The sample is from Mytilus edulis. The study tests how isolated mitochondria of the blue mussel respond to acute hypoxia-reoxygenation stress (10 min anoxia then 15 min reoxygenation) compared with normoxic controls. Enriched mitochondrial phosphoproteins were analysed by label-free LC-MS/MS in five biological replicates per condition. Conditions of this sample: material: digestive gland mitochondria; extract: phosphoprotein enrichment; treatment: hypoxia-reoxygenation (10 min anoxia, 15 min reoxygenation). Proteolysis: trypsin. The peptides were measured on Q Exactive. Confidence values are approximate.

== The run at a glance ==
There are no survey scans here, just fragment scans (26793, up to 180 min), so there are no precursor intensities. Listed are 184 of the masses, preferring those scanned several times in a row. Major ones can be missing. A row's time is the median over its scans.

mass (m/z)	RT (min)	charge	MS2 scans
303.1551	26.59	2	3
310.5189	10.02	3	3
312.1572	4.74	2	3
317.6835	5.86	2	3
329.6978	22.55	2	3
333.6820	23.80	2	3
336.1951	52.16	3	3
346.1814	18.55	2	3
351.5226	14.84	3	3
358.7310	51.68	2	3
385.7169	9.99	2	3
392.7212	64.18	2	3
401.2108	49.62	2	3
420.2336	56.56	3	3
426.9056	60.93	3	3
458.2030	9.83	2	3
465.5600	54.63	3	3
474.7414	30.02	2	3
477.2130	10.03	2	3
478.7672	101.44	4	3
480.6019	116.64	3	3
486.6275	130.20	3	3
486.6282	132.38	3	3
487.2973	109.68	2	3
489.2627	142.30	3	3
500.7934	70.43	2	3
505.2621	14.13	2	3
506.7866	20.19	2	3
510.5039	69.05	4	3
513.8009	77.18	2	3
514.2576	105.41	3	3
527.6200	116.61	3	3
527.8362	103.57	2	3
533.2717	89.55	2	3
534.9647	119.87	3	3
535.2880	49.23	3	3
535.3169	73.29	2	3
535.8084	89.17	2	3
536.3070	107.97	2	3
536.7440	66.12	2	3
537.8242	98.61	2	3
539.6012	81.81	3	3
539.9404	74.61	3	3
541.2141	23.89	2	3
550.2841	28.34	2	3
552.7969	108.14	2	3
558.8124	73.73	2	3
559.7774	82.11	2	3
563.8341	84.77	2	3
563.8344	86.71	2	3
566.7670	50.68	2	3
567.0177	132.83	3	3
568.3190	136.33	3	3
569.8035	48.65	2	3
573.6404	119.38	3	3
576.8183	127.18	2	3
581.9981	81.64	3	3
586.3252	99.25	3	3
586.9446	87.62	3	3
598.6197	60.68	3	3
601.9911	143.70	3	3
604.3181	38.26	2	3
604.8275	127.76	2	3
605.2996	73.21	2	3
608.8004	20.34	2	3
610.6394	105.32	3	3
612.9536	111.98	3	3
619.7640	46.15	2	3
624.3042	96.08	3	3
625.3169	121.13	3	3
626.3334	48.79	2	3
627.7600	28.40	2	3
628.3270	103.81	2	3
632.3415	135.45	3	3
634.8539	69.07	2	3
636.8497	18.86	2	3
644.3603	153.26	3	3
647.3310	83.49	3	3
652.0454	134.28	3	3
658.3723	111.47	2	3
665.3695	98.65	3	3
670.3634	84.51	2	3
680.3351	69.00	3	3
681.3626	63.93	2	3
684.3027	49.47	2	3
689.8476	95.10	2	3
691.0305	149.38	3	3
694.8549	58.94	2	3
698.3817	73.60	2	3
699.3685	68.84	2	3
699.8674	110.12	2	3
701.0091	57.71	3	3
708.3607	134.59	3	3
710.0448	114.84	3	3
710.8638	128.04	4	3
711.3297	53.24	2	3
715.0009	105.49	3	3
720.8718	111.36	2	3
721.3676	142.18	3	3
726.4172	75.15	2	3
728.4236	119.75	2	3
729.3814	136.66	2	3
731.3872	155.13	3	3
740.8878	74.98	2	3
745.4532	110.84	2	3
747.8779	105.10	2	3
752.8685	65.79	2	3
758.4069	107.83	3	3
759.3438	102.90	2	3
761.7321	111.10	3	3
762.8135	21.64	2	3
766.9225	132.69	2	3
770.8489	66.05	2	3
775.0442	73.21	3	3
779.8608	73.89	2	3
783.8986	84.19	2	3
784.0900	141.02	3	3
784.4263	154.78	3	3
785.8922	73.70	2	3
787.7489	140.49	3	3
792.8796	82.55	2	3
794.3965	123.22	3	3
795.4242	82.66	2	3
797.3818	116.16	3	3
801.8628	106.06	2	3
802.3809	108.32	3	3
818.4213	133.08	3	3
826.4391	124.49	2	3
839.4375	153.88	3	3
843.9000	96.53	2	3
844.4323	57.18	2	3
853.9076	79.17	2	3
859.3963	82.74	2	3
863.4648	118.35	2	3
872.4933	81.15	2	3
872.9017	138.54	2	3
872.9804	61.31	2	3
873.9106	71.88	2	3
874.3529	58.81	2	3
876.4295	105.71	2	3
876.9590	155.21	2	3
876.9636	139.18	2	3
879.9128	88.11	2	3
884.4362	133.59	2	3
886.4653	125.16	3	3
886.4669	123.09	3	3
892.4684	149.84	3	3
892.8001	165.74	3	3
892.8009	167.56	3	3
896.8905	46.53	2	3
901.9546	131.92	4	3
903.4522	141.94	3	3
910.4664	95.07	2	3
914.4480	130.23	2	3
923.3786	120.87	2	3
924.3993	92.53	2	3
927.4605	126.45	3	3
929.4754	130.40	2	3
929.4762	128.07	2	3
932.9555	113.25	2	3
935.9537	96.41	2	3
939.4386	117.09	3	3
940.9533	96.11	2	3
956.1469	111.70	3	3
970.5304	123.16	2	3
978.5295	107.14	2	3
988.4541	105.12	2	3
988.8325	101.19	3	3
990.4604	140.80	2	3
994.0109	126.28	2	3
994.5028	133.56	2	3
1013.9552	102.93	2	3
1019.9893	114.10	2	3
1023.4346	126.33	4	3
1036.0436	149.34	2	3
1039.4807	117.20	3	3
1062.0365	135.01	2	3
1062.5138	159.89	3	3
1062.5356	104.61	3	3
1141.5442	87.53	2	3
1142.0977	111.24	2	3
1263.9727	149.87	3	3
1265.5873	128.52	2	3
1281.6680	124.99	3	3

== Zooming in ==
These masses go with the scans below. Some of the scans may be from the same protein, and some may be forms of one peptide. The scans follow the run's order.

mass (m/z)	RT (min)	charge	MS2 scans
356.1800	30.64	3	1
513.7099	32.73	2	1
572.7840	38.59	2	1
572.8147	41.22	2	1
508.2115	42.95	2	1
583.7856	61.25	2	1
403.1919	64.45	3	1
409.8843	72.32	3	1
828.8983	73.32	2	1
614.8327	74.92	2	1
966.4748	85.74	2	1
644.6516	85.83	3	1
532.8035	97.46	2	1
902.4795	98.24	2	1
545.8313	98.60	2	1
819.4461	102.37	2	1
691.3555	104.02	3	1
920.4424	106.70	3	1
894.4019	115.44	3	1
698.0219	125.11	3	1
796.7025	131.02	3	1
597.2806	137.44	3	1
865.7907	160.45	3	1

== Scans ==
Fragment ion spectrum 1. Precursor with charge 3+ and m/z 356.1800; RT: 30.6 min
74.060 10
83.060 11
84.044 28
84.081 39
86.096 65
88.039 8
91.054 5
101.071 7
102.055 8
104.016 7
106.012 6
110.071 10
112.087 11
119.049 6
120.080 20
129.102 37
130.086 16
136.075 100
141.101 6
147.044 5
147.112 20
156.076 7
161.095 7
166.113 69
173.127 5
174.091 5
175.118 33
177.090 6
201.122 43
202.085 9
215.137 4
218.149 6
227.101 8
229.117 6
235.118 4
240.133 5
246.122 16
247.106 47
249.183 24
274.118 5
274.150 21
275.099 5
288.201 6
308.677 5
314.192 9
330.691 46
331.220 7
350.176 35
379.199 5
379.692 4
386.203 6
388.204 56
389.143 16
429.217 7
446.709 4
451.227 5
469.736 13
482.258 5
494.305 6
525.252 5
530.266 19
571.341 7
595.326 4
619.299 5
Peak labels:
- Imm-T, 74.060
- Imm-Q-17, 84.044
- Imm-L/I, 86.096
- Imm-D, 88.039
- a1, 101.071
- Imm-R-17, 112.087
- Imm-Y, 136.075
- y2(2+), 166.113
- y1, 175.118
- internal DI-28, 201.122
- internal IT, 215.137
- internal DI, 229.117
- b2-18, 274.118
- y4(2+), 274.150
- b2-17, 275.099
- y2-17, 314.192
- y5(2+), 330.691
- y2, 331.220
- prec-18(3+), 350.176
- y6-18(2+), 379.199
- y6-17(2+), 379.692
- y6(2+), 388.204
- b3-18, 389.143
- y3-17, 429.217
- b7(2+), 446.709
- y7(2+), 469.736
- y4-17, 530.266
Proposed sequence: QYDITDRR, probability 0.99
Protein: SELENBP1 (MEDL_16819, A0A8S3R0G6)

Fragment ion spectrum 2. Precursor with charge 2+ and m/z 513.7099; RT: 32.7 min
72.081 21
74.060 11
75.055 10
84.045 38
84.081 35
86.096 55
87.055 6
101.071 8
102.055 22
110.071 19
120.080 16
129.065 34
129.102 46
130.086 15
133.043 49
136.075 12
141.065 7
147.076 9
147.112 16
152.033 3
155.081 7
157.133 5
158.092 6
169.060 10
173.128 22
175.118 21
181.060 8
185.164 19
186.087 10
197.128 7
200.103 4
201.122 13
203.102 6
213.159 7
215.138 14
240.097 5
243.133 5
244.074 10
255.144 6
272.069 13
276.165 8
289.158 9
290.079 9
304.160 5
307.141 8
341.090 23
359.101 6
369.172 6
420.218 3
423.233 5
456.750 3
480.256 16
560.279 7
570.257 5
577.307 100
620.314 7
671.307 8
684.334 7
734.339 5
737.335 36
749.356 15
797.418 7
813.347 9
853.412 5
Peak labels:
- Imm-T, 74.060
- Imm-E-18, 84.045
- a1, 102.055
- Imm-F, 120.080
- Imm-C(cam), 133.043
- y1-17, 158.092
- y1, 175.118
- b2-18, 272.069
- y2, 276.165
- y5(2+), 289.158
- b2, 290.079
- y6(2+), 369.172
- y3, 423.233
- y4, 480.256
- y5-17, 560.279
- y5, 577.307
- y6, 737.335
Proposed sequence: EC(+57.02)C(+57.02)PGFTR, probability 0.99
Protein: TGFBI (MEDL_67312, A0A8S3VGV7)

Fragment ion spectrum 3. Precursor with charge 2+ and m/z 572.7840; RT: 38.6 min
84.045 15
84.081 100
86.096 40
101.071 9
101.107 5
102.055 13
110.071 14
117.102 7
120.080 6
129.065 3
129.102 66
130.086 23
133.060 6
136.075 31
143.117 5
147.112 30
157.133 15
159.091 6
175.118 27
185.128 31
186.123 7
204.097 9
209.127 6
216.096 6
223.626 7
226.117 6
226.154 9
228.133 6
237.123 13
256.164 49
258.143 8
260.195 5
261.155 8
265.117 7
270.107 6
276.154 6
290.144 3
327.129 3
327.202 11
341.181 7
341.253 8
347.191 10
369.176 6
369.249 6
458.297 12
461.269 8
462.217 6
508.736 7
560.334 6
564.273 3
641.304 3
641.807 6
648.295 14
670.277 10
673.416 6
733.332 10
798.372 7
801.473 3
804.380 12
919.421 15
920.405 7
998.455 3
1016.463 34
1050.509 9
Peak labels:
- Imm-E-18, 84.045
- Imm-K-17, 84.081
- a1, 101.107
- Imm-E, 102.055
- y1-18, 129.102
- y1-17, 130.086
- y1, 147.112
- Imm-W, 159.091
- b2-17, 209.127
- b2, 226.154
- y2-18, 258.143
- internal PDG, 270.107
- y2, 276.154
- b3, 341.181
- y3, 347.191
- internal PDGV, 369.176
- y4, 462.217
- y9(2+), 508.736
- prec-17(2+), 564.273
- y5, 648.295
- internal PDGVWD, 670.277
- b7, 798.372
- y7, 804.380
- y8, 919.421
- b9, 998.455
- y9, 1016.463
Proposed sequence: KPDGVWDAEK, probability 0.99
Protein: SELENBP1 (MEDL_16819, A0A8S3R0G6)

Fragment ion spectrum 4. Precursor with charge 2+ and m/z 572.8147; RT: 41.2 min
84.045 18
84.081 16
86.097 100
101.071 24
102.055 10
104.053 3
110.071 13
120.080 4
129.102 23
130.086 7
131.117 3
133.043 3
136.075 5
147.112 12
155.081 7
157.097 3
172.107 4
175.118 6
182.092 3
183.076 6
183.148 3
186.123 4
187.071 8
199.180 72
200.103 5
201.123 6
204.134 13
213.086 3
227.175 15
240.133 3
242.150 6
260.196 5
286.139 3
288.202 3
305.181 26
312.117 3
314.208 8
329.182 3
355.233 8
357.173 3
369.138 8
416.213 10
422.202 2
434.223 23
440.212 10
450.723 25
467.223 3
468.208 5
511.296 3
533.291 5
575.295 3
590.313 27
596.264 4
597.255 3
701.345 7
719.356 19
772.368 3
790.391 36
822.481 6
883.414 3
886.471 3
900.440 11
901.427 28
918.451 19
Peak labels:
- Imm-E-18, 84.045
- Imm-K-17, 84.081
- Imm-L/I, 86.097
- Imm-Q, 101.071
- Imm-E, 102.055
- y1-18, 129.102
- y1-17, 130.086
- y1, 147.112
- internal GV, 157.097
- internal QA-28, 172.107
- y2-18, 186.123
- internal EG, 187.071
- a2, 199.180
- internal QA, 200.103
- y2, 204.134
- b2, 227.175
- internal IQ, 242.150
- internal EGV, 286.139
- y3, 305.181
- b3, 355.233
- internal AEGV, 357.173
- y4-18, 416.213
- y4, 434.223
- y9-18(2+), 450.723
- y5, 533.291
- y6, 590.313
- y7-18, 701.345
- y7, 719.356
- y8, 790.391
- y9-18, 900.440
- y9-17, 901.427
- y9, 918.451
Proposed sequence: LIQAEGVETGK, probability 0.99
Protein: ABCC3 (MEDL_1952, A0A8S3PTP3)

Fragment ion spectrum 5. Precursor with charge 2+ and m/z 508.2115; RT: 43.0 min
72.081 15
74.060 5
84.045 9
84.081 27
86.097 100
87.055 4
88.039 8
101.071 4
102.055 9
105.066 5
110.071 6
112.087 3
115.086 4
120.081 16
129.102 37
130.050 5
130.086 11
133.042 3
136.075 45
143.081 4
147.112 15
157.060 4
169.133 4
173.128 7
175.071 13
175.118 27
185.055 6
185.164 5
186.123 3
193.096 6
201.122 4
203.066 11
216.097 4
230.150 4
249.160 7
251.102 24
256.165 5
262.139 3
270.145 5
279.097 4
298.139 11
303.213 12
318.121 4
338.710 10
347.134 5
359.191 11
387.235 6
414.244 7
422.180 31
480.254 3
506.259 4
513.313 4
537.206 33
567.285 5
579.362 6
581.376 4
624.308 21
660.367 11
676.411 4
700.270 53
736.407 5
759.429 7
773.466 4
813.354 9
Peak labels:
- Imm-L/I, 86.097
- a1, 88.039
- Imm-R-17, 112.087
- Imm-C(cam), 133.042
- Imm-Y, 136.075
- internal SL-28, 173.128
- a2, 175.071
- y1, 175.118
- b2-18, 185.055
- internal SL, 201.122
- b2, 203.066
- internal YD-28, 251.102
- internal YD, 279.097
- b3-18, 298.139
- y2-17, 318.121
- y3, 422.180
- y4, 537.206
- y5, 700.270
- y6, 813.354
Proposed sequence: DSLYDSC(+57.02)R, probability 0.99
Protein: Prostaglandin E synthase 2 (MEDL_3533, A0A8S3Q231)

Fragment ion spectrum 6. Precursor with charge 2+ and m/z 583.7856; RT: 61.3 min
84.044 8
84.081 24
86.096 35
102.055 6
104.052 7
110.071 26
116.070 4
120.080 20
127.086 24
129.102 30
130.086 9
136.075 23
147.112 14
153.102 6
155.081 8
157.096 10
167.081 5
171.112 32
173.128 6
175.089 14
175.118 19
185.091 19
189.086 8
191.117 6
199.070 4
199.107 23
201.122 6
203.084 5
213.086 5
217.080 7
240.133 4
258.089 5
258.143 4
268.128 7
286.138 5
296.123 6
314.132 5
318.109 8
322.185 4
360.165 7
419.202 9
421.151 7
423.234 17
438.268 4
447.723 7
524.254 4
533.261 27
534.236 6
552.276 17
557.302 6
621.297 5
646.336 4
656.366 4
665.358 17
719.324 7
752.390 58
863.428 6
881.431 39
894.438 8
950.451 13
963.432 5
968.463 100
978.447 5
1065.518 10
Peak labels:
- Imm-E-18, 84.044
- Imm-L/I, 86.096
- Imm-E, 102.055
- Imm-F, 120.080
- internal PS-28, 157.096
- internal PS-18, 167.081
- a2, 171.112
- internal SL-28, 173.128
- y1, 175.118
- internal PS, 185.091
- internal SE-28, 189.086
- internal SE-18, 199.070
- b2, 199.107
- internal SL, 201.122
- internal SE, 217.080
- a3, 258.143
- b3-18, 268.128
- b3, 286.138
- internal PSE-18, 296.123
- internal PSE, 314.132
- y2, 322.185
- y3, 423.234
- y9-18(2+), 524.254
- y9(2+), 533.261
- y4, 552.276
- y5, 665.358
- y6, 752.390
- y7-18, 863.428
- y7, 881.431
- y8-18, 950.451
- y8, 968.463
- y9, 1065.518
Proposed sequence: TPSESLQ(+0.98)TFR, probability 0.99
Protein: Prostaglandin E synthase 2 (MEDL_3533, A0A8S3Q231)

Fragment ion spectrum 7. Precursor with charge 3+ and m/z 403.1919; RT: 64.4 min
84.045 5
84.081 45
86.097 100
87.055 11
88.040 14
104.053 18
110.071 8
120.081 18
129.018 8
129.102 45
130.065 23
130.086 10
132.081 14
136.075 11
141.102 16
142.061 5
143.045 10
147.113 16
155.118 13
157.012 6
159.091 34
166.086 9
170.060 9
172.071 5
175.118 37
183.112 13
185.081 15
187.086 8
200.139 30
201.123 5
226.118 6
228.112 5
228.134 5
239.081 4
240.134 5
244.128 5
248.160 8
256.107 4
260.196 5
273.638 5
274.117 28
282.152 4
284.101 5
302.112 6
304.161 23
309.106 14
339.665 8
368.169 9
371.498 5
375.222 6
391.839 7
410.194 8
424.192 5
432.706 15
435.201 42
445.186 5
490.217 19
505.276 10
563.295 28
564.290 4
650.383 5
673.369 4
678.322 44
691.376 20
Peak labels:
- Imm-E-18, 84.045
- Imm-K-17, 84.081
- Imm-L/I, 86.097
- a1, 87.055
- Imm-D, 88.040
- Imm-M, 104.053
- Imm-W, 159.091
- y1, 175.118
- a2, 200.139
- b2, 228.134
- internal DK, 244.128
- y4-17(2+), 273.638
- internal DW-28, 274.117
- y4(2+), 282.152
- internal DW, 302.112
- y2, 304.161
- y5(2+), 339.665
- y6-17(2+), 424.192
- y6(2+), 432.706
- y3, 435.201
- y7(2+), 490.217
- y4, 563.295
- y5, 678.322
Proposed sequence: NIDWDKMER isolated at M+1, probability 0.99
Protein: Protein kinase C (MEDL_32027, A0A8S3SD67)

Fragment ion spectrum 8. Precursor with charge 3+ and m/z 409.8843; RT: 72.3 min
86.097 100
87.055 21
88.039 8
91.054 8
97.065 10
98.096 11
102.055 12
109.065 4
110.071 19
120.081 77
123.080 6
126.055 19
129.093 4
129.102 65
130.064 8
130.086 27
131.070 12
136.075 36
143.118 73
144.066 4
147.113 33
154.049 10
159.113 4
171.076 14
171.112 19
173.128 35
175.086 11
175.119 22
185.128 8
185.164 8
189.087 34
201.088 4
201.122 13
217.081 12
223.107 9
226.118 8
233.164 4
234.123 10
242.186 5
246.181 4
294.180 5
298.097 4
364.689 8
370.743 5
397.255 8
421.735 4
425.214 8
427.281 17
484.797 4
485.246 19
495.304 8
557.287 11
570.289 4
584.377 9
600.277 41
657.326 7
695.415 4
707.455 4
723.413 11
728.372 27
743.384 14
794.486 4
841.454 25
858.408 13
Peak labels:
- Imm-L/I, 86.097
- Imm-D, 88.039
- Imm-E, 102.055
- Imm-F, 120.081
- Imm-Y, 136.075
- y1, 175.119
- a2, 189.087
- b2, 217.081
- y5(2+), 364.689
- y3, 485.246
- y4, 600.277
- y5, 728.372
- b7, 743.384
- y6, 841.454
Proposed sequence: SEAVLKDYFR, probability 0.99
Protein: DcyD (MEDL_24022, A0A8S3RNR1)

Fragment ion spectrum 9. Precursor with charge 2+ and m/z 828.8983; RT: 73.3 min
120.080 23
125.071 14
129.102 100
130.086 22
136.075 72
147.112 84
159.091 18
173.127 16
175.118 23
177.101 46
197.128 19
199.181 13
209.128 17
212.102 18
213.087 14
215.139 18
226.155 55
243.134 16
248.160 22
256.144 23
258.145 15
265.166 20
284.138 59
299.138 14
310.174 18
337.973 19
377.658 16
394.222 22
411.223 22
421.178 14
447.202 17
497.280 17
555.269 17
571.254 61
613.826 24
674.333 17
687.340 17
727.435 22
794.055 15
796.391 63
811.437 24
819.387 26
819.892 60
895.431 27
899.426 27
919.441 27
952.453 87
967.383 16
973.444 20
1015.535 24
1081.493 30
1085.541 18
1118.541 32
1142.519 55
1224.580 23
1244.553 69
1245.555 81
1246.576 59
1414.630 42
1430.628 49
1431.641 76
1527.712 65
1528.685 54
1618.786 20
Peak labels:
- y1-18, 129.102
- y1-17, 130.086
- Imm-Y, 136.075
- y1, 147.112
- Imm-W, 159.091
- b2-17, 209.128
- internal PN, 212.102
- b2, 226.155
- internal PW-28, 256.144
- internal PW, 284.138
- y2, 310.174
- b3-18, 394.222
- y3, 411.223
- internal PWY, 447.202
- y4, 571.254
- prec-18(2+), 819.387
- prec-17(2+), 819.892
- y7, 895.431
- y8, 952.453
- y9, 1081.493
- b9, 1085.541
- y10, 1244.553
- b10, 1245.555
- y11, 1430.628
- y11+i, 1431.641
- y12, 1527.712
Proposed sequence: KPWYEGPNIC(+57.02)TYK isolated at M+1, probability 0.99
Protein: TGFBI (MEDL_67312, A0A8S3VGV7)

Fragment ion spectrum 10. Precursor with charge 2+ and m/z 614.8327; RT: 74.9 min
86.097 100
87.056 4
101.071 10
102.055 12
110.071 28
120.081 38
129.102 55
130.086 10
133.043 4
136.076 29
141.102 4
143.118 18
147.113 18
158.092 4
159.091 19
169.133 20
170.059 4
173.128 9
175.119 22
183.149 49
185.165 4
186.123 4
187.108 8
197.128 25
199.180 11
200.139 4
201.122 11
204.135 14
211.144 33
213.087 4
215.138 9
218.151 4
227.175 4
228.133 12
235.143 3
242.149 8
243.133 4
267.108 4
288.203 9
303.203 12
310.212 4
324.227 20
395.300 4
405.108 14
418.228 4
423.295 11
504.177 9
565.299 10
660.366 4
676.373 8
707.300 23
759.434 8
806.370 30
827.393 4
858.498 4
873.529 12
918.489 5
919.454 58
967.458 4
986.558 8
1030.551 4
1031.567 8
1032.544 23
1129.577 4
Peak labels:
- Imm-L/I, 86.097
- Imm-E, 102.055
- y1-18, 129.102
- y1-17, 130.086
- Imm-C(cam), 133.043
- y1, 147.113
- a2, 169.133
- internal PI-28, 183.149
- y2-18, 186.123
- y2-17, 187.108
- b2, 197.128
- internal IL-28, 199.180
- y2, 204.135
- internal PI, 211.144
- internal IL, 227.175
- y3, 303.203
- b3, 310.212
- internal PIL, 324.227
- a4, 395.300
- internal C(+57.02)ED, 405.108
- y4, 418.228
- b4, 423.295
- internal VC(+57.02)ED, 504.177
- y10(2+), 565.299
- y6, 707.300
- y7, 806.370
- y8, 919.454
- y9, 1032.544
Proposed sequence: VPILVC(+57.02)EDVGK, probability 0.99
Protein: Prostaglandin E synthase 2 (MEDL_3533, A0A8S3Q231)

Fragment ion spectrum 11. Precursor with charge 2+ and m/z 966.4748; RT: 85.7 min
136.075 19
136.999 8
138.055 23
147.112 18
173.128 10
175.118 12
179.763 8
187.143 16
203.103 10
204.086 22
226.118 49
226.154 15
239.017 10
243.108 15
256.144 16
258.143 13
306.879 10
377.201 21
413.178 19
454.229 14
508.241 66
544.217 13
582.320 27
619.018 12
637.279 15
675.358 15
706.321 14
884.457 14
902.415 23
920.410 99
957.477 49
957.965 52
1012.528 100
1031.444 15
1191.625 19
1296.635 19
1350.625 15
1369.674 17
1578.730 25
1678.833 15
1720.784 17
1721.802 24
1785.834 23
Peak labels:
- y1, 147.112
- internal PQ, 226.118
- b2, 226.154
- y2-18, 258.143
- y3, 377.201
- internal EPW, 413.178
- internal PQLD, 454.229
- y4, 508.241
- internal PWEM, 544.217
- b5, 582.320
- y5, 637.279
- y15(2+), 902.415
- y7, 920.410
- prec-18(2+), 957.477
- prec-17(2+), 957.965
- b9, 1012.528
- y8-18, 1031.444
- y11, 1350.625
- y13, 1578.730
- b15, 1785.834
Proposed sequence: KPQLDTSIEPWEMTEK, probability 0.99
Protein: SELENBP1 (MEDL_16819, A0A8S3R0G6)

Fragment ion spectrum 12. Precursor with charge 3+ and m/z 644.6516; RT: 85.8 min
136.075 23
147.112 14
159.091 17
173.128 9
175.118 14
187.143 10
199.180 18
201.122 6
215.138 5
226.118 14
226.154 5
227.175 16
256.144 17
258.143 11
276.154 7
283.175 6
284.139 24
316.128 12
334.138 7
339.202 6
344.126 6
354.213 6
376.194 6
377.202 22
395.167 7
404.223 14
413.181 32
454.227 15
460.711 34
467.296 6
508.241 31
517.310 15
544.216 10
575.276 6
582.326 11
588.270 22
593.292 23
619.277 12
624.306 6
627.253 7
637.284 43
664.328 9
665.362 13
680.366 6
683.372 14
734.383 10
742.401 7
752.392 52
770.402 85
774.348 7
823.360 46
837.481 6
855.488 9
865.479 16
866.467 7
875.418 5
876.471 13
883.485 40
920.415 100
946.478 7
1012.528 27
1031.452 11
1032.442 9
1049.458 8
Same neutral mass as scan 11, in a different charge state and at about the same time. The peaks in common include that scan's b2, b5, b9, y1, y3, y4, y5 and y7.
Peak labels:
- y1, 147.112
- Imm-W, 159.091
- internal SI-28, 173.128
- internal SI, 201.122
- internal PQ, 226.118
- b2, 226.154
- internal PW-28, 256.144
- y2-18, 258.143
- y2, 276.154
- internal PW, 284.139
- internal WE, 316.128
- internal PQL, 339.202
- b3, 354.213
- y3, 377.202
- internal EPW-18, 395.167
- internal EPW, 413.181
- internal PQLD, 454.227
- y7(2+), 460.711
- b4, 467.296
- y4, 508.241
- b5, 582.326
- y5-18, 619.277
- y5, 637.284
- b6-18, 665.362
- b6, 683.372
- b7-18, 752.392
- b7, 770.402
- y6, 823.360
- a8, 855.488
- b8-18, 865.479
- b8-17, 866.467
- b8, 883.485
- y7, 920.415
- b9, 1012.528
- y8-18, 1031.452
- y8, 1049.458
Proposed sequence: KPQLDTSIEPWEMTEK, probability 0.99
Protein: SELENBP1 (MEDL_16819, A0A8S3R0G6)

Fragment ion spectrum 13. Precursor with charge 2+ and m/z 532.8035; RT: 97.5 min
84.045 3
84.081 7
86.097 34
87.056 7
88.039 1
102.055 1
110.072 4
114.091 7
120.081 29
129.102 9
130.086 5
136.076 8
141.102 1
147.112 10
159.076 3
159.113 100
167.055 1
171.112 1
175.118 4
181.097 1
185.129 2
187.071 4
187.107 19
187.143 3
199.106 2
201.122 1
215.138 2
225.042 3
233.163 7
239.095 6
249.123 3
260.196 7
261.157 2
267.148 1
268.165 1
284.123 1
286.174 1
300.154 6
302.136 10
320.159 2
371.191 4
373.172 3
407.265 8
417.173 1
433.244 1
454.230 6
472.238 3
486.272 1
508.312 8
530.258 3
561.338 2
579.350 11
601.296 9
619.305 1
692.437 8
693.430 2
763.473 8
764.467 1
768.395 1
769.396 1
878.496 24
Peak labels:
- Imm-K-17, 84.081
- Imm-L/I, 86.097
- Imm-D, 88.039
- Imm-F, 120.081
- y1-18, 129.102
- y1-17, 130.086
- y1, 147.112
- internal DA-28, 159.076
- a2, 159.113
- internal AL, 185.129
- internal DA, 187.071
- b2, 187.107
- internal TF, 249.123
- y2, 260.196
- internal LAT-18, 268.165
- b3-18, 284.123
- internal LAT, 286.174
- internal DAL, 300.154
- b3, 302.136
- internal ATF, 320.159
- internal DALA, 371.191
- b4, 373.172
- y3, 407.265
- internal LATF, 433.244
- y4, 508.312
- y5-18, 561.338
- y5, 579.350
- y6, 692.437
- y7, 763.473
- y8, 878.496
Proposed sequence: SVDALATFIK, probability 0.99
Protein: Thioredoxin domain-containing protein (MEDL_37520, A0A8S3T177)

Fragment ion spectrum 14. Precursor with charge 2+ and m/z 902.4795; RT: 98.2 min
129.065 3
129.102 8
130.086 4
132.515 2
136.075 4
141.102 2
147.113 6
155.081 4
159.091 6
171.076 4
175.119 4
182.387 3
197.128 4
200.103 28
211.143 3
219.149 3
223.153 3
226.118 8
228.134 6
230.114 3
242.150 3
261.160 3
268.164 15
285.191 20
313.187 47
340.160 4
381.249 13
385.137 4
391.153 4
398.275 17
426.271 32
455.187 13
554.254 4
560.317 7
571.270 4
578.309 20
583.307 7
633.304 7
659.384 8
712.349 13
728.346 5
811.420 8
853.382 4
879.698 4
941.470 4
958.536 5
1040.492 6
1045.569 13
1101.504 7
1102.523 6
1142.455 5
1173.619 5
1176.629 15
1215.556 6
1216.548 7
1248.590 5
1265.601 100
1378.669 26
Peak labels:
- b2, 129.065
- y1-18, 129.102
- y1-17, 130.086
- y1, 147.113
- b3, 200.103
- internal LP, 211.143
- internal PQ, 226.118
- a4, 285.191
- b4, 313.187
- internal PQN, 340.160
- a5, 398.275
- b5, 426.271
- internal PQND, 455.187
- internal PQNDV, 554.254
- y5, 583.307
- y11(2+), 633.304
- y6, 712.349
- y7, 811.420
- y9, 1040.492
- y11, 1265.601
Proposed sequence: GAALILPQNDVESTFTK, probability 0.99
Protein: protein-serine/threonine phosphatase (MEDL_69111, A0A8S3VR28)

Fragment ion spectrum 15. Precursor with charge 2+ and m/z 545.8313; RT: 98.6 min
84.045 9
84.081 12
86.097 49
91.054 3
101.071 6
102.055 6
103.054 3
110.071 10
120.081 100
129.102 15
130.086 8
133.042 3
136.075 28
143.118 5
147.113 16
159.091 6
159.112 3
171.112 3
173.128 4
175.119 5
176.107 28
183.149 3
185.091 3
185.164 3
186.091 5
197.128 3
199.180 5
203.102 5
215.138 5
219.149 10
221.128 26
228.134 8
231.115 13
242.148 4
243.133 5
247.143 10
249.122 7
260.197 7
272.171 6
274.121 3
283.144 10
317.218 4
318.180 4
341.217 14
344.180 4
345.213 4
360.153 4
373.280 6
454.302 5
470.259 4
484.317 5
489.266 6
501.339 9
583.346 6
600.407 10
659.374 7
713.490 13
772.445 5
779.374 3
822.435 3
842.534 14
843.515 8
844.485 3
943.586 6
Peak labels:
- Imm-E-18, 84.045
- Imm-K-17, 84.081
- Imm-L/I, 86.097
- Imm-Q, 101.071
- Imm-E, 102.055
- Imm-F, 120.081
- y1-18, 129.102
- y1-17, 130.086
- y1, 147.113
- internal EL-28, 215.138
- a2, 221.128
- internal VQ, 228.134
- b2-18, 231.115
- internal QL, 242.148
- internal EL, 243.133
- b2, 249.122
- y2, 260.197
- internal LVQ, 341.217
- internal TEL, 344.180
- b3-18, 360.153
- y3, 373.280
- internal LVQL, 454.302
- internal ELVQ, 470.259
- y4-17, 484.317
- y4, 501.339
- y5, 600.407
- y6, 713.490
- y7, 842.534
- y8, 943.586
Proposed sequence: FTELVQLIK, probability 0.99
Protein: TGFBI (MEDL_67312, A0A8S3VGV7)

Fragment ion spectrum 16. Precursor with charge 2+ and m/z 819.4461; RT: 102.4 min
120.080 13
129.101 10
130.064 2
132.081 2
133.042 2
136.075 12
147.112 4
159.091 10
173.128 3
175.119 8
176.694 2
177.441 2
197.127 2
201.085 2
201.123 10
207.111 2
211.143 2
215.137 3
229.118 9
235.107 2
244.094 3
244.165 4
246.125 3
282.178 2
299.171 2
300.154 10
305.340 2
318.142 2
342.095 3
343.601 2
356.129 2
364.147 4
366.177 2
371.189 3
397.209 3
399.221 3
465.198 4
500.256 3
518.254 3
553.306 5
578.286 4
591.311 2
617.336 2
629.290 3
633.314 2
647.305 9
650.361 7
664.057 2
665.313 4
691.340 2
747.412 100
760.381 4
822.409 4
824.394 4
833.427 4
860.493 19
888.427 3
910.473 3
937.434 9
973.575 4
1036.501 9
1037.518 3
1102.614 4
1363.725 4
Peak labels:
- Imm-F, 120.080
- a2, 173.128
- y1, 175.119
- internal IT-18, 197.127
- b2, 201.123
- internal SF-28, 207.111
- internal LP, 211.143
- internal IT, 215.137
- internal SF, 235.107
- internal SFE, 364.147
- b4-18, 371.189
- internal TSFE, 465.198
- b5-18, 518.254
- y5, 553.306
- b6-18, 647.305
- y6, 650.361
- b6, 665.313
- y7, 747.412
- b7-18, 760.381
- y8, 860.493
- y9, 973.575
- y10, 1102.614
Proposed sequence: SITSFEILPPPPPSR, probability 0.99
Protein: GLT1 (MEDL_12459, A0A8S3QLV1)

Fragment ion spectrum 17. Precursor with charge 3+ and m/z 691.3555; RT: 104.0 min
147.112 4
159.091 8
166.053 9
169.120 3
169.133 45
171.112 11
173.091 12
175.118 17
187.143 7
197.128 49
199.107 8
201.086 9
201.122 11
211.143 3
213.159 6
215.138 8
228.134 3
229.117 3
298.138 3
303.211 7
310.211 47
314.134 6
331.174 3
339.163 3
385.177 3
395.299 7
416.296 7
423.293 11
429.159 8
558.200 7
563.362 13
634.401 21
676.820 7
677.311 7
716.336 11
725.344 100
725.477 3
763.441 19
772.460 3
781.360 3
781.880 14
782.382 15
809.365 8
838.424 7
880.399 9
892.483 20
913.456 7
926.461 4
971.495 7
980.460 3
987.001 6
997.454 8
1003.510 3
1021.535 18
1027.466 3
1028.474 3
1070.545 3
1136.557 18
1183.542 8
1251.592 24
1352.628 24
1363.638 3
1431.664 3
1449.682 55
Peak labels:
- internal PV-28, 169.133
- internal PT-28, 171.112
- a2, 173.091
- y1, 175.118
- internal PV, 197.128
- internal PT, 199.107
- b2, 201.086
- internal LP, 211.143
- internal VL, 213.159
- b3, 298.138
- y2, 303.211
- internal PVL, 310.211
- internal PTD, 314.134
- y3, 416.296
- internal PVLL, 423.293
- internal PTDD, 429.159
- internal PTDDE, 558.200
- y4, 563.362
- y5, 634.401
- y11(2+), 676.820
- y12-18(2+), 716.336
- y12(2+), 725.344
- y6, 763.441
- y13(2+), 781.880
- y13(2+)+i, 782.382
- y14(2+), 838.424
- y7, 892.483
- y8-18, 1003.510
- y8, 1021.535
- y9, 1136.557
- y10, 1251.592
- y11, 1352.628
- y12-18, 1431.664
- y12, 1449.682
Proposed sequence: AEPVLLPTDDEEEAFLKR, probability 0.99
Protein: protein-serine/threonine phosphatase (MEDL_69111, A0A8S3VR28)

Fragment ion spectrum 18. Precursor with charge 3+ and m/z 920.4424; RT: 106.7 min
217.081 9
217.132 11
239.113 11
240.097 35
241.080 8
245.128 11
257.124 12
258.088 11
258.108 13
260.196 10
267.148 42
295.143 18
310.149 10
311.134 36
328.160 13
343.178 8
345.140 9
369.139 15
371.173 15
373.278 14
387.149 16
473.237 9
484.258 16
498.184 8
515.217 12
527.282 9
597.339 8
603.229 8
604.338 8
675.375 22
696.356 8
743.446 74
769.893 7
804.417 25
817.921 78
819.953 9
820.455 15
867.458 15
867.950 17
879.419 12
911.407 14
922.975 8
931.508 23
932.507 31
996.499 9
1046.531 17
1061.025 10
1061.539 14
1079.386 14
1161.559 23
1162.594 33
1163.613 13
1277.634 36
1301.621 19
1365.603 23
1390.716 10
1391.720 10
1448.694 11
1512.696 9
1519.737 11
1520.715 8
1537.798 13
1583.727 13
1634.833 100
Peak labels:
- internal SE, 217.081
- internal PF-28, 217.132
- internal EQ-18, 240.097
- internal PF, 245.128
- internal EQ, 258.108
- a2, 267.148
- b2, 295.143
- internal SEQ, 345.140
- internal EQE-18, 369.139
- internal EQE, 387.149
- internal Q(+0.98)VPF, 473.237
- y6, 604.338
- y7, 675.375
- y8, 804.417
- y15(2+), 817.921
- y16(2+), 867.458
- y17-18(2+), 922.975
- y9, 932.507
- y18(2+), 996.499
- y19(2+), 1061.025
- y10, 1061.539
- y11, 1162.594
- y12, 1277.634
- y13, 1390.716
- y13+i, 1391.720
- y14, 1537.798
- y15, 1634.833
Proposed sequence: FFSEQEEQ(+0.98)VPFIDTEKEATGGITR, probability 0.90
Protein: Protein kinase C (MEDL_32027, A0A8S3SD67)

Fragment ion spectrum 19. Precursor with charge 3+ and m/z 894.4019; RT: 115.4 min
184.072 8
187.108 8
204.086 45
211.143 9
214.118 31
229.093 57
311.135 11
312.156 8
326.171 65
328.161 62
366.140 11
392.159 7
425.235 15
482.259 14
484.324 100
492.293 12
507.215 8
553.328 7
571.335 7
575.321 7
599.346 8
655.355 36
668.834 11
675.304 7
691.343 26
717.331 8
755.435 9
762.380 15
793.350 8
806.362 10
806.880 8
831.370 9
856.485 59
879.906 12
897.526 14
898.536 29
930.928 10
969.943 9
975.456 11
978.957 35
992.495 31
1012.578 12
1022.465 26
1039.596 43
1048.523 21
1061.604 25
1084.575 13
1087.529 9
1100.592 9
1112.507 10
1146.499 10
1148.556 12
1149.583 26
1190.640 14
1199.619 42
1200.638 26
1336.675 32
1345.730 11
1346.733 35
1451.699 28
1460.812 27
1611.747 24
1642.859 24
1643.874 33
Peak labels:
- b2, 214.118
- b3-17, 311.135
- b3, 328.161
- y4, 492.293
- y5, 655.355
- y11(2+), 668.834
- y13(2+), 806.362
- y14(2+), 879.906
- y16-18(2+), 969.943
- y16(2+), 978.957
- y17(2+), 1022.465
- y9, 1039.596
- y10, 1199.619
- y11, 1336.675
- y12, 1451.699
- y13, 1611.747
Proposed sequence: VNNYM(+15.99)SPTFC(+57.02)DHC(+57.02)GTLLYGLFR, probability 0.99
Protein: Protein kinase C (MEDL_32027, A0A8S3SD67)

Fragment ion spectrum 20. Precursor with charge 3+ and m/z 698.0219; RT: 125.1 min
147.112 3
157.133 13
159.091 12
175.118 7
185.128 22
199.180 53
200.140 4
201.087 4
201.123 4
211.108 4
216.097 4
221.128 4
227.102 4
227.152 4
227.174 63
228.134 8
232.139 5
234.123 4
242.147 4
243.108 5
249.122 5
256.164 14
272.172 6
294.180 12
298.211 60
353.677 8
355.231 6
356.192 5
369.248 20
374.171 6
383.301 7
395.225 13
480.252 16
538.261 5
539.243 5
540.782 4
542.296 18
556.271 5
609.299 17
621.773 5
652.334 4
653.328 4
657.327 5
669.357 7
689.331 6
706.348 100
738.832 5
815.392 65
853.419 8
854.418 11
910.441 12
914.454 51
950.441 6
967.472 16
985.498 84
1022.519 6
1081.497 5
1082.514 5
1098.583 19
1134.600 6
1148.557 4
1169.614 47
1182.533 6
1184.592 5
Peak labels:
- y1, 175.118
- b2, 201.087
- y2, 232.139
- y6(2+), 353.677
- internal QLL, 355.231
- internal LNQ, 356.192
- internal FPE, 374.171
- y4, 480.252
- b5-18, 538.261
- b5-17, 539.243
- b5, 556.271
- y5, 609.299
- b6-17, 652.334
- b6, 669.357
- y6-17, 689.331
- y6, 706.348
- y7, 853.419
- y8-17, 950.441
- y8, 967.472
- y9, 1081.497
- y10, 1182.533
Proposed sequence: EALNQLLQTNNFPEFTGR, probability 0.99
Protein: GLT1 (MEDL_12459, A0A8S3QLV1)
Another precursor seems to contribute: LLAIAVGTDFTFK [z=2] - y1 147.112, b2 227.174, y2 294.180, b3 298.211, y3 395.225, y4 542.296, y5 657.327, y7 815.392, y8 914.454, y9 985.498, y10 1098.583, y11 1169.614

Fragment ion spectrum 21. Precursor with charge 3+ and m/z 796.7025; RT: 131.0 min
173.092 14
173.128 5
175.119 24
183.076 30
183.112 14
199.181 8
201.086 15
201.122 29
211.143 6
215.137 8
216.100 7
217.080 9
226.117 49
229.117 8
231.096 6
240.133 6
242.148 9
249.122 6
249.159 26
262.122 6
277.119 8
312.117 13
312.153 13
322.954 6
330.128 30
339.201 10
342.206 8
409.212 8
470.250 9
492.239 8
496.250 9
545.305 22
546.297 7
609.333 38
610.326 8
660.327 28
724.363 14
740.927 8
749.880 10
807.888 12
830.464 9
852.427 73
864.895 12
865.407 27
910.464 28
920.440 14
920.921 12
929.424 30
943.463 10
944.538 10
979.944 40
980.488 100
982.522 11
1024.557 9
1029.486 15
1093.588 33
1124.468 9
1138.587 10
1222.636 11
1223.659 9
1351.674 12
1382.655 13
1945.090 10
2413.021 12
Peak labels:
- a2, 173.092
- internal VT-28, 173.128
- y1, 175.119
- b2-18, 183.076
- internal VT-18, 183.112
- b2, 201.086
- internal VT, 201.122
- internal EV, 229.117
- internal TE, 231.096
- internal FE-28, 249.122
- internal FE, 277.119
- b3-18, 312.117
- b3, 330.128
- y3, 409.212
- y4, 496.250
- y5, 609.333
- y6, 724.363
- y12(2+), 749.880
- y7, 852.427
- y14(2+), 864.895
- y15-18(2+), 920.440
- y15-17(2+), 920.921
- y15(2+), 929.424
- y16(2+), 979.944
- y17(2+), 1029.486
- y9, 1093.588
- y10, 1222.636
- y11, 1351.674
Proposed sequence: EAEVTEDDFEEIKQDISSFR isolated at M+1, probability 0.99
Protein: TRPC7 (MEDL_45432, A0A8S3TMF7)

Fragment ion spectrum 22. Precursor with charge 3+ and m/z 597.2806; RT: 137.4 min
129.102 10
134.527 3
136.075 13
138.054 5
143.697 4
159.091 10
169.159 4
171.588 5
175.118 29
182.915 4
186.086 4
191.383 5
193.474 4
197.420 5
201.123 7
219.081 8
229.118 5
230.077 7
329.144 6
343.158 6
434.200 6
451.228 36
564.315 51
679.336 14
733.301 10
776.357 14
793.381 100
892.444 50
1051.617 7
Peak labels:
- y1, 175.118
- internal SI, 201.123
- b2, 219.081
- internal DI, 229.118
- internal ND, 230.077
- internal VND, 329.144
- internal NDI, 343.158
- y3-17, 434.200
- y3, 451.228
- y4, 564.315
- y5, 679.336
- b7-18, 733.301
- y6-17, 776.357
- y6, 793.381
- y7, 892.444
Proposed sequence: AM(+15.99)SIMNSFVNDIFER, probability 0.85; or AMSIM(+15.99)NSFVNDIFER, probability 0.15
Protein: H3 (MEDL_7782, A0A8S3QB23)

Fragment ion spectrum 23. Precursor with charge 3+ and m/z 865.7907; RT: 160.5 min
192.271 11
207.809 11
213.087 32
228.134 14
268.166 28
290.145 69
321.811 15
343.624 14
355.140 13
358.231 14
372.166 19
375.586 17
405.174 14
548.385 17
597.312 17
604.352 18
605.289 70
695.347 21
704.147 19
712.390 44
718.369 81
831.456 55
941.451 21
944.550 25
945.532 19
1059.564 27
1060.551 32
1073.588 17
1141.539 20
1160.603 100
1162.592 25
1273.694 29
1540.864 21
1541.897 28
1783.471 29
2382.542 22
Peak labels:
- internal PD, 213.087
- b2, 228.134
- internal PGL, 268.166
- y2, 290.145
- internal NWA, 372.166
- y3, 405.174
- y5, 605.289
- b6-17, 695.347
- b6, 712.390
- y6, 718.369
- y7, 831.456
- y8, 944.550
- y9, 1059.564
- y10, 1160.603
- y11, 1273.694
- y14, 1540.864
Proposed sequence: VQNWALPDMPGLITDILLSLDDR, probability 0.99
Protein: SELENBP1 (MEDL_16819, A0A8S3R0G6)

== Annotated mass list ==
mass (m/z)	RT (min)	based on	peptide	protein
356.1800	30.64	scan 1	QYDITDRR	SELENBP1 (A0A8S3R0G6)
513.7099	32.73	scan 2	EC(+57.02)C(+57.02)PGFTR	TGFBI (A0A8S3VGV7)
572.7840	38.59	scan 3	KPDGVWDAEK	SELENBP1 (A0A8S3R0G6)
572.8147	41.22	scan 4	LIQAEGVETGK	ABCC3 (A0A8S3PTP3)
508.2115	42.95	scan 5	DSLYDSC(+57.02)R	Prostaglandin E synthase 2 (A0A8S3Q231)
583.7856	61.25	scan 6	TPSESLQ(+0.98)TFR	Prostaglandin E synthase 2 (A0A8S3Q231)
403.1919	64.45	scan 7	NIDWDKMER isolated at M+1	Protein kinase C (A0A8S3SD67)
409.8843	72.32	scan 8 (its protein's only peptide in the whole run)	SEAVLKDYFR	DcyD (A0A8S3RNR1) (rests on one peptide)
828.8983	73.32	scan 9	KPWYEGPNIC(+57.02)TYK isolated at M+1	TGFBI (A0A8S3VGV7)
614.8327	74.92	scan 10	VPILVC(+57.02)EDVGK	Prostaglandin E synthase 2 (A0A8S3Q231)
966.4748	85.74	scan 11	KPQLDTSIEPWEMTEK	SELENBP1 (A0A8S3R0G6)
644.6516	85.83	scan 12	KPQLDTSIEPWEMTEK	SELENBP1 (A0A8S3R0G6)
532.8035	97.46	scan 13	SVDALATFIK	Thioredoxin domain-containing protein (A0A8S3T177)
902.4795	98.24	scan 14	GAALILPQNDVESTFTK	protein-serine/threonine phosphatase (A0A8S3VR28)
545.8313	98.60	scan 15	FTELVQLIK	TGFBI (A0A8S3VGV7)
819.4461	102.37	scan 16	SITSFEILPPPPPSR	GLT1 (A0A8S3QLV1)
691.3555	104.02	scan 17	AEPVLLPTDDEEEAFLKR	protein-serine/threonine phosphatase (A0A8S3VR28)
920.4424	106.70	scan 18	FFSEQEEQ(+0.98)VPFIDTEKEATGGITR	Protein kinase C (A0A8S3SD67)
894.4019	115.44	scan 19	VNNYM(+15.99)SPTFC(+57.02)DHC(+57.02)GTLLYGLFR	Protein kinase C (A0A8S3SD67)
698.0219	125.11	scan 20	EALNQLLQTNNFPEFTGR	GLT1 (A0A8S3QLV1)
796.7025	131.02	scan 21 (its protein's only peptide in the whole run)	EAEVTEDDFEEIKQDISSFR isolated at M+1	TRPC7 (A0A8S3TMF7) (rests on one peptide)
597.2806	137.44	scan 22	AM(+15.99)SIMNSFVNDIFER (site uncertain)	H3 (A0A8S3QB23)
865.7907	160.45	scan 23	VQNWALPDMPGLITDILLSLDDR	SELENBP1 (A0A8S3R0G6)

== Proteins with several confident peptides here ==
- Scans 1, 3, 11, 12 and 23: 4 peptides of SELENBP1 (MEDL_16819, A0A8S3R0G6). These scans cover residues 121-136, 285-294, 303-325 and 339-346 of its 486 residues.
- Scans 2, 9 and 15: 3 peptides of TGFBI (MEDL_67312, A0A8S3VGV7). These scans cover residues 102-114, 166-173 and 637-645 of its 781 residues.
- Scans 5, 6 and 10: 3 peptides of Prostaglandin E synthase 2 (MEDL_3533, A0A8S3Q231). These scans cover residues 151-161, 242-251 and 298-305 of its 374 residues.
- Scans 7, 18 and 19: 3 peptides of Protein kinase C (MEDL_32027, A0A8S3SD67). These scans cover residues 124-147, 239-260 and 646-654 of its 713 residues.
- Scans 14 and 17: 2 peptides of protein-serine/threonine phosphatase (MEDL_69111, A0A8S3VR28). These scans cover residues 71-87 and 256-273 of its 1412 residues.
- Scans 16 and 20: 2 peptides of GLT1 (MEDL_12459, A0A8S3QLV1). These scans cover residues 86-103 and 316-330 of its 503 residues.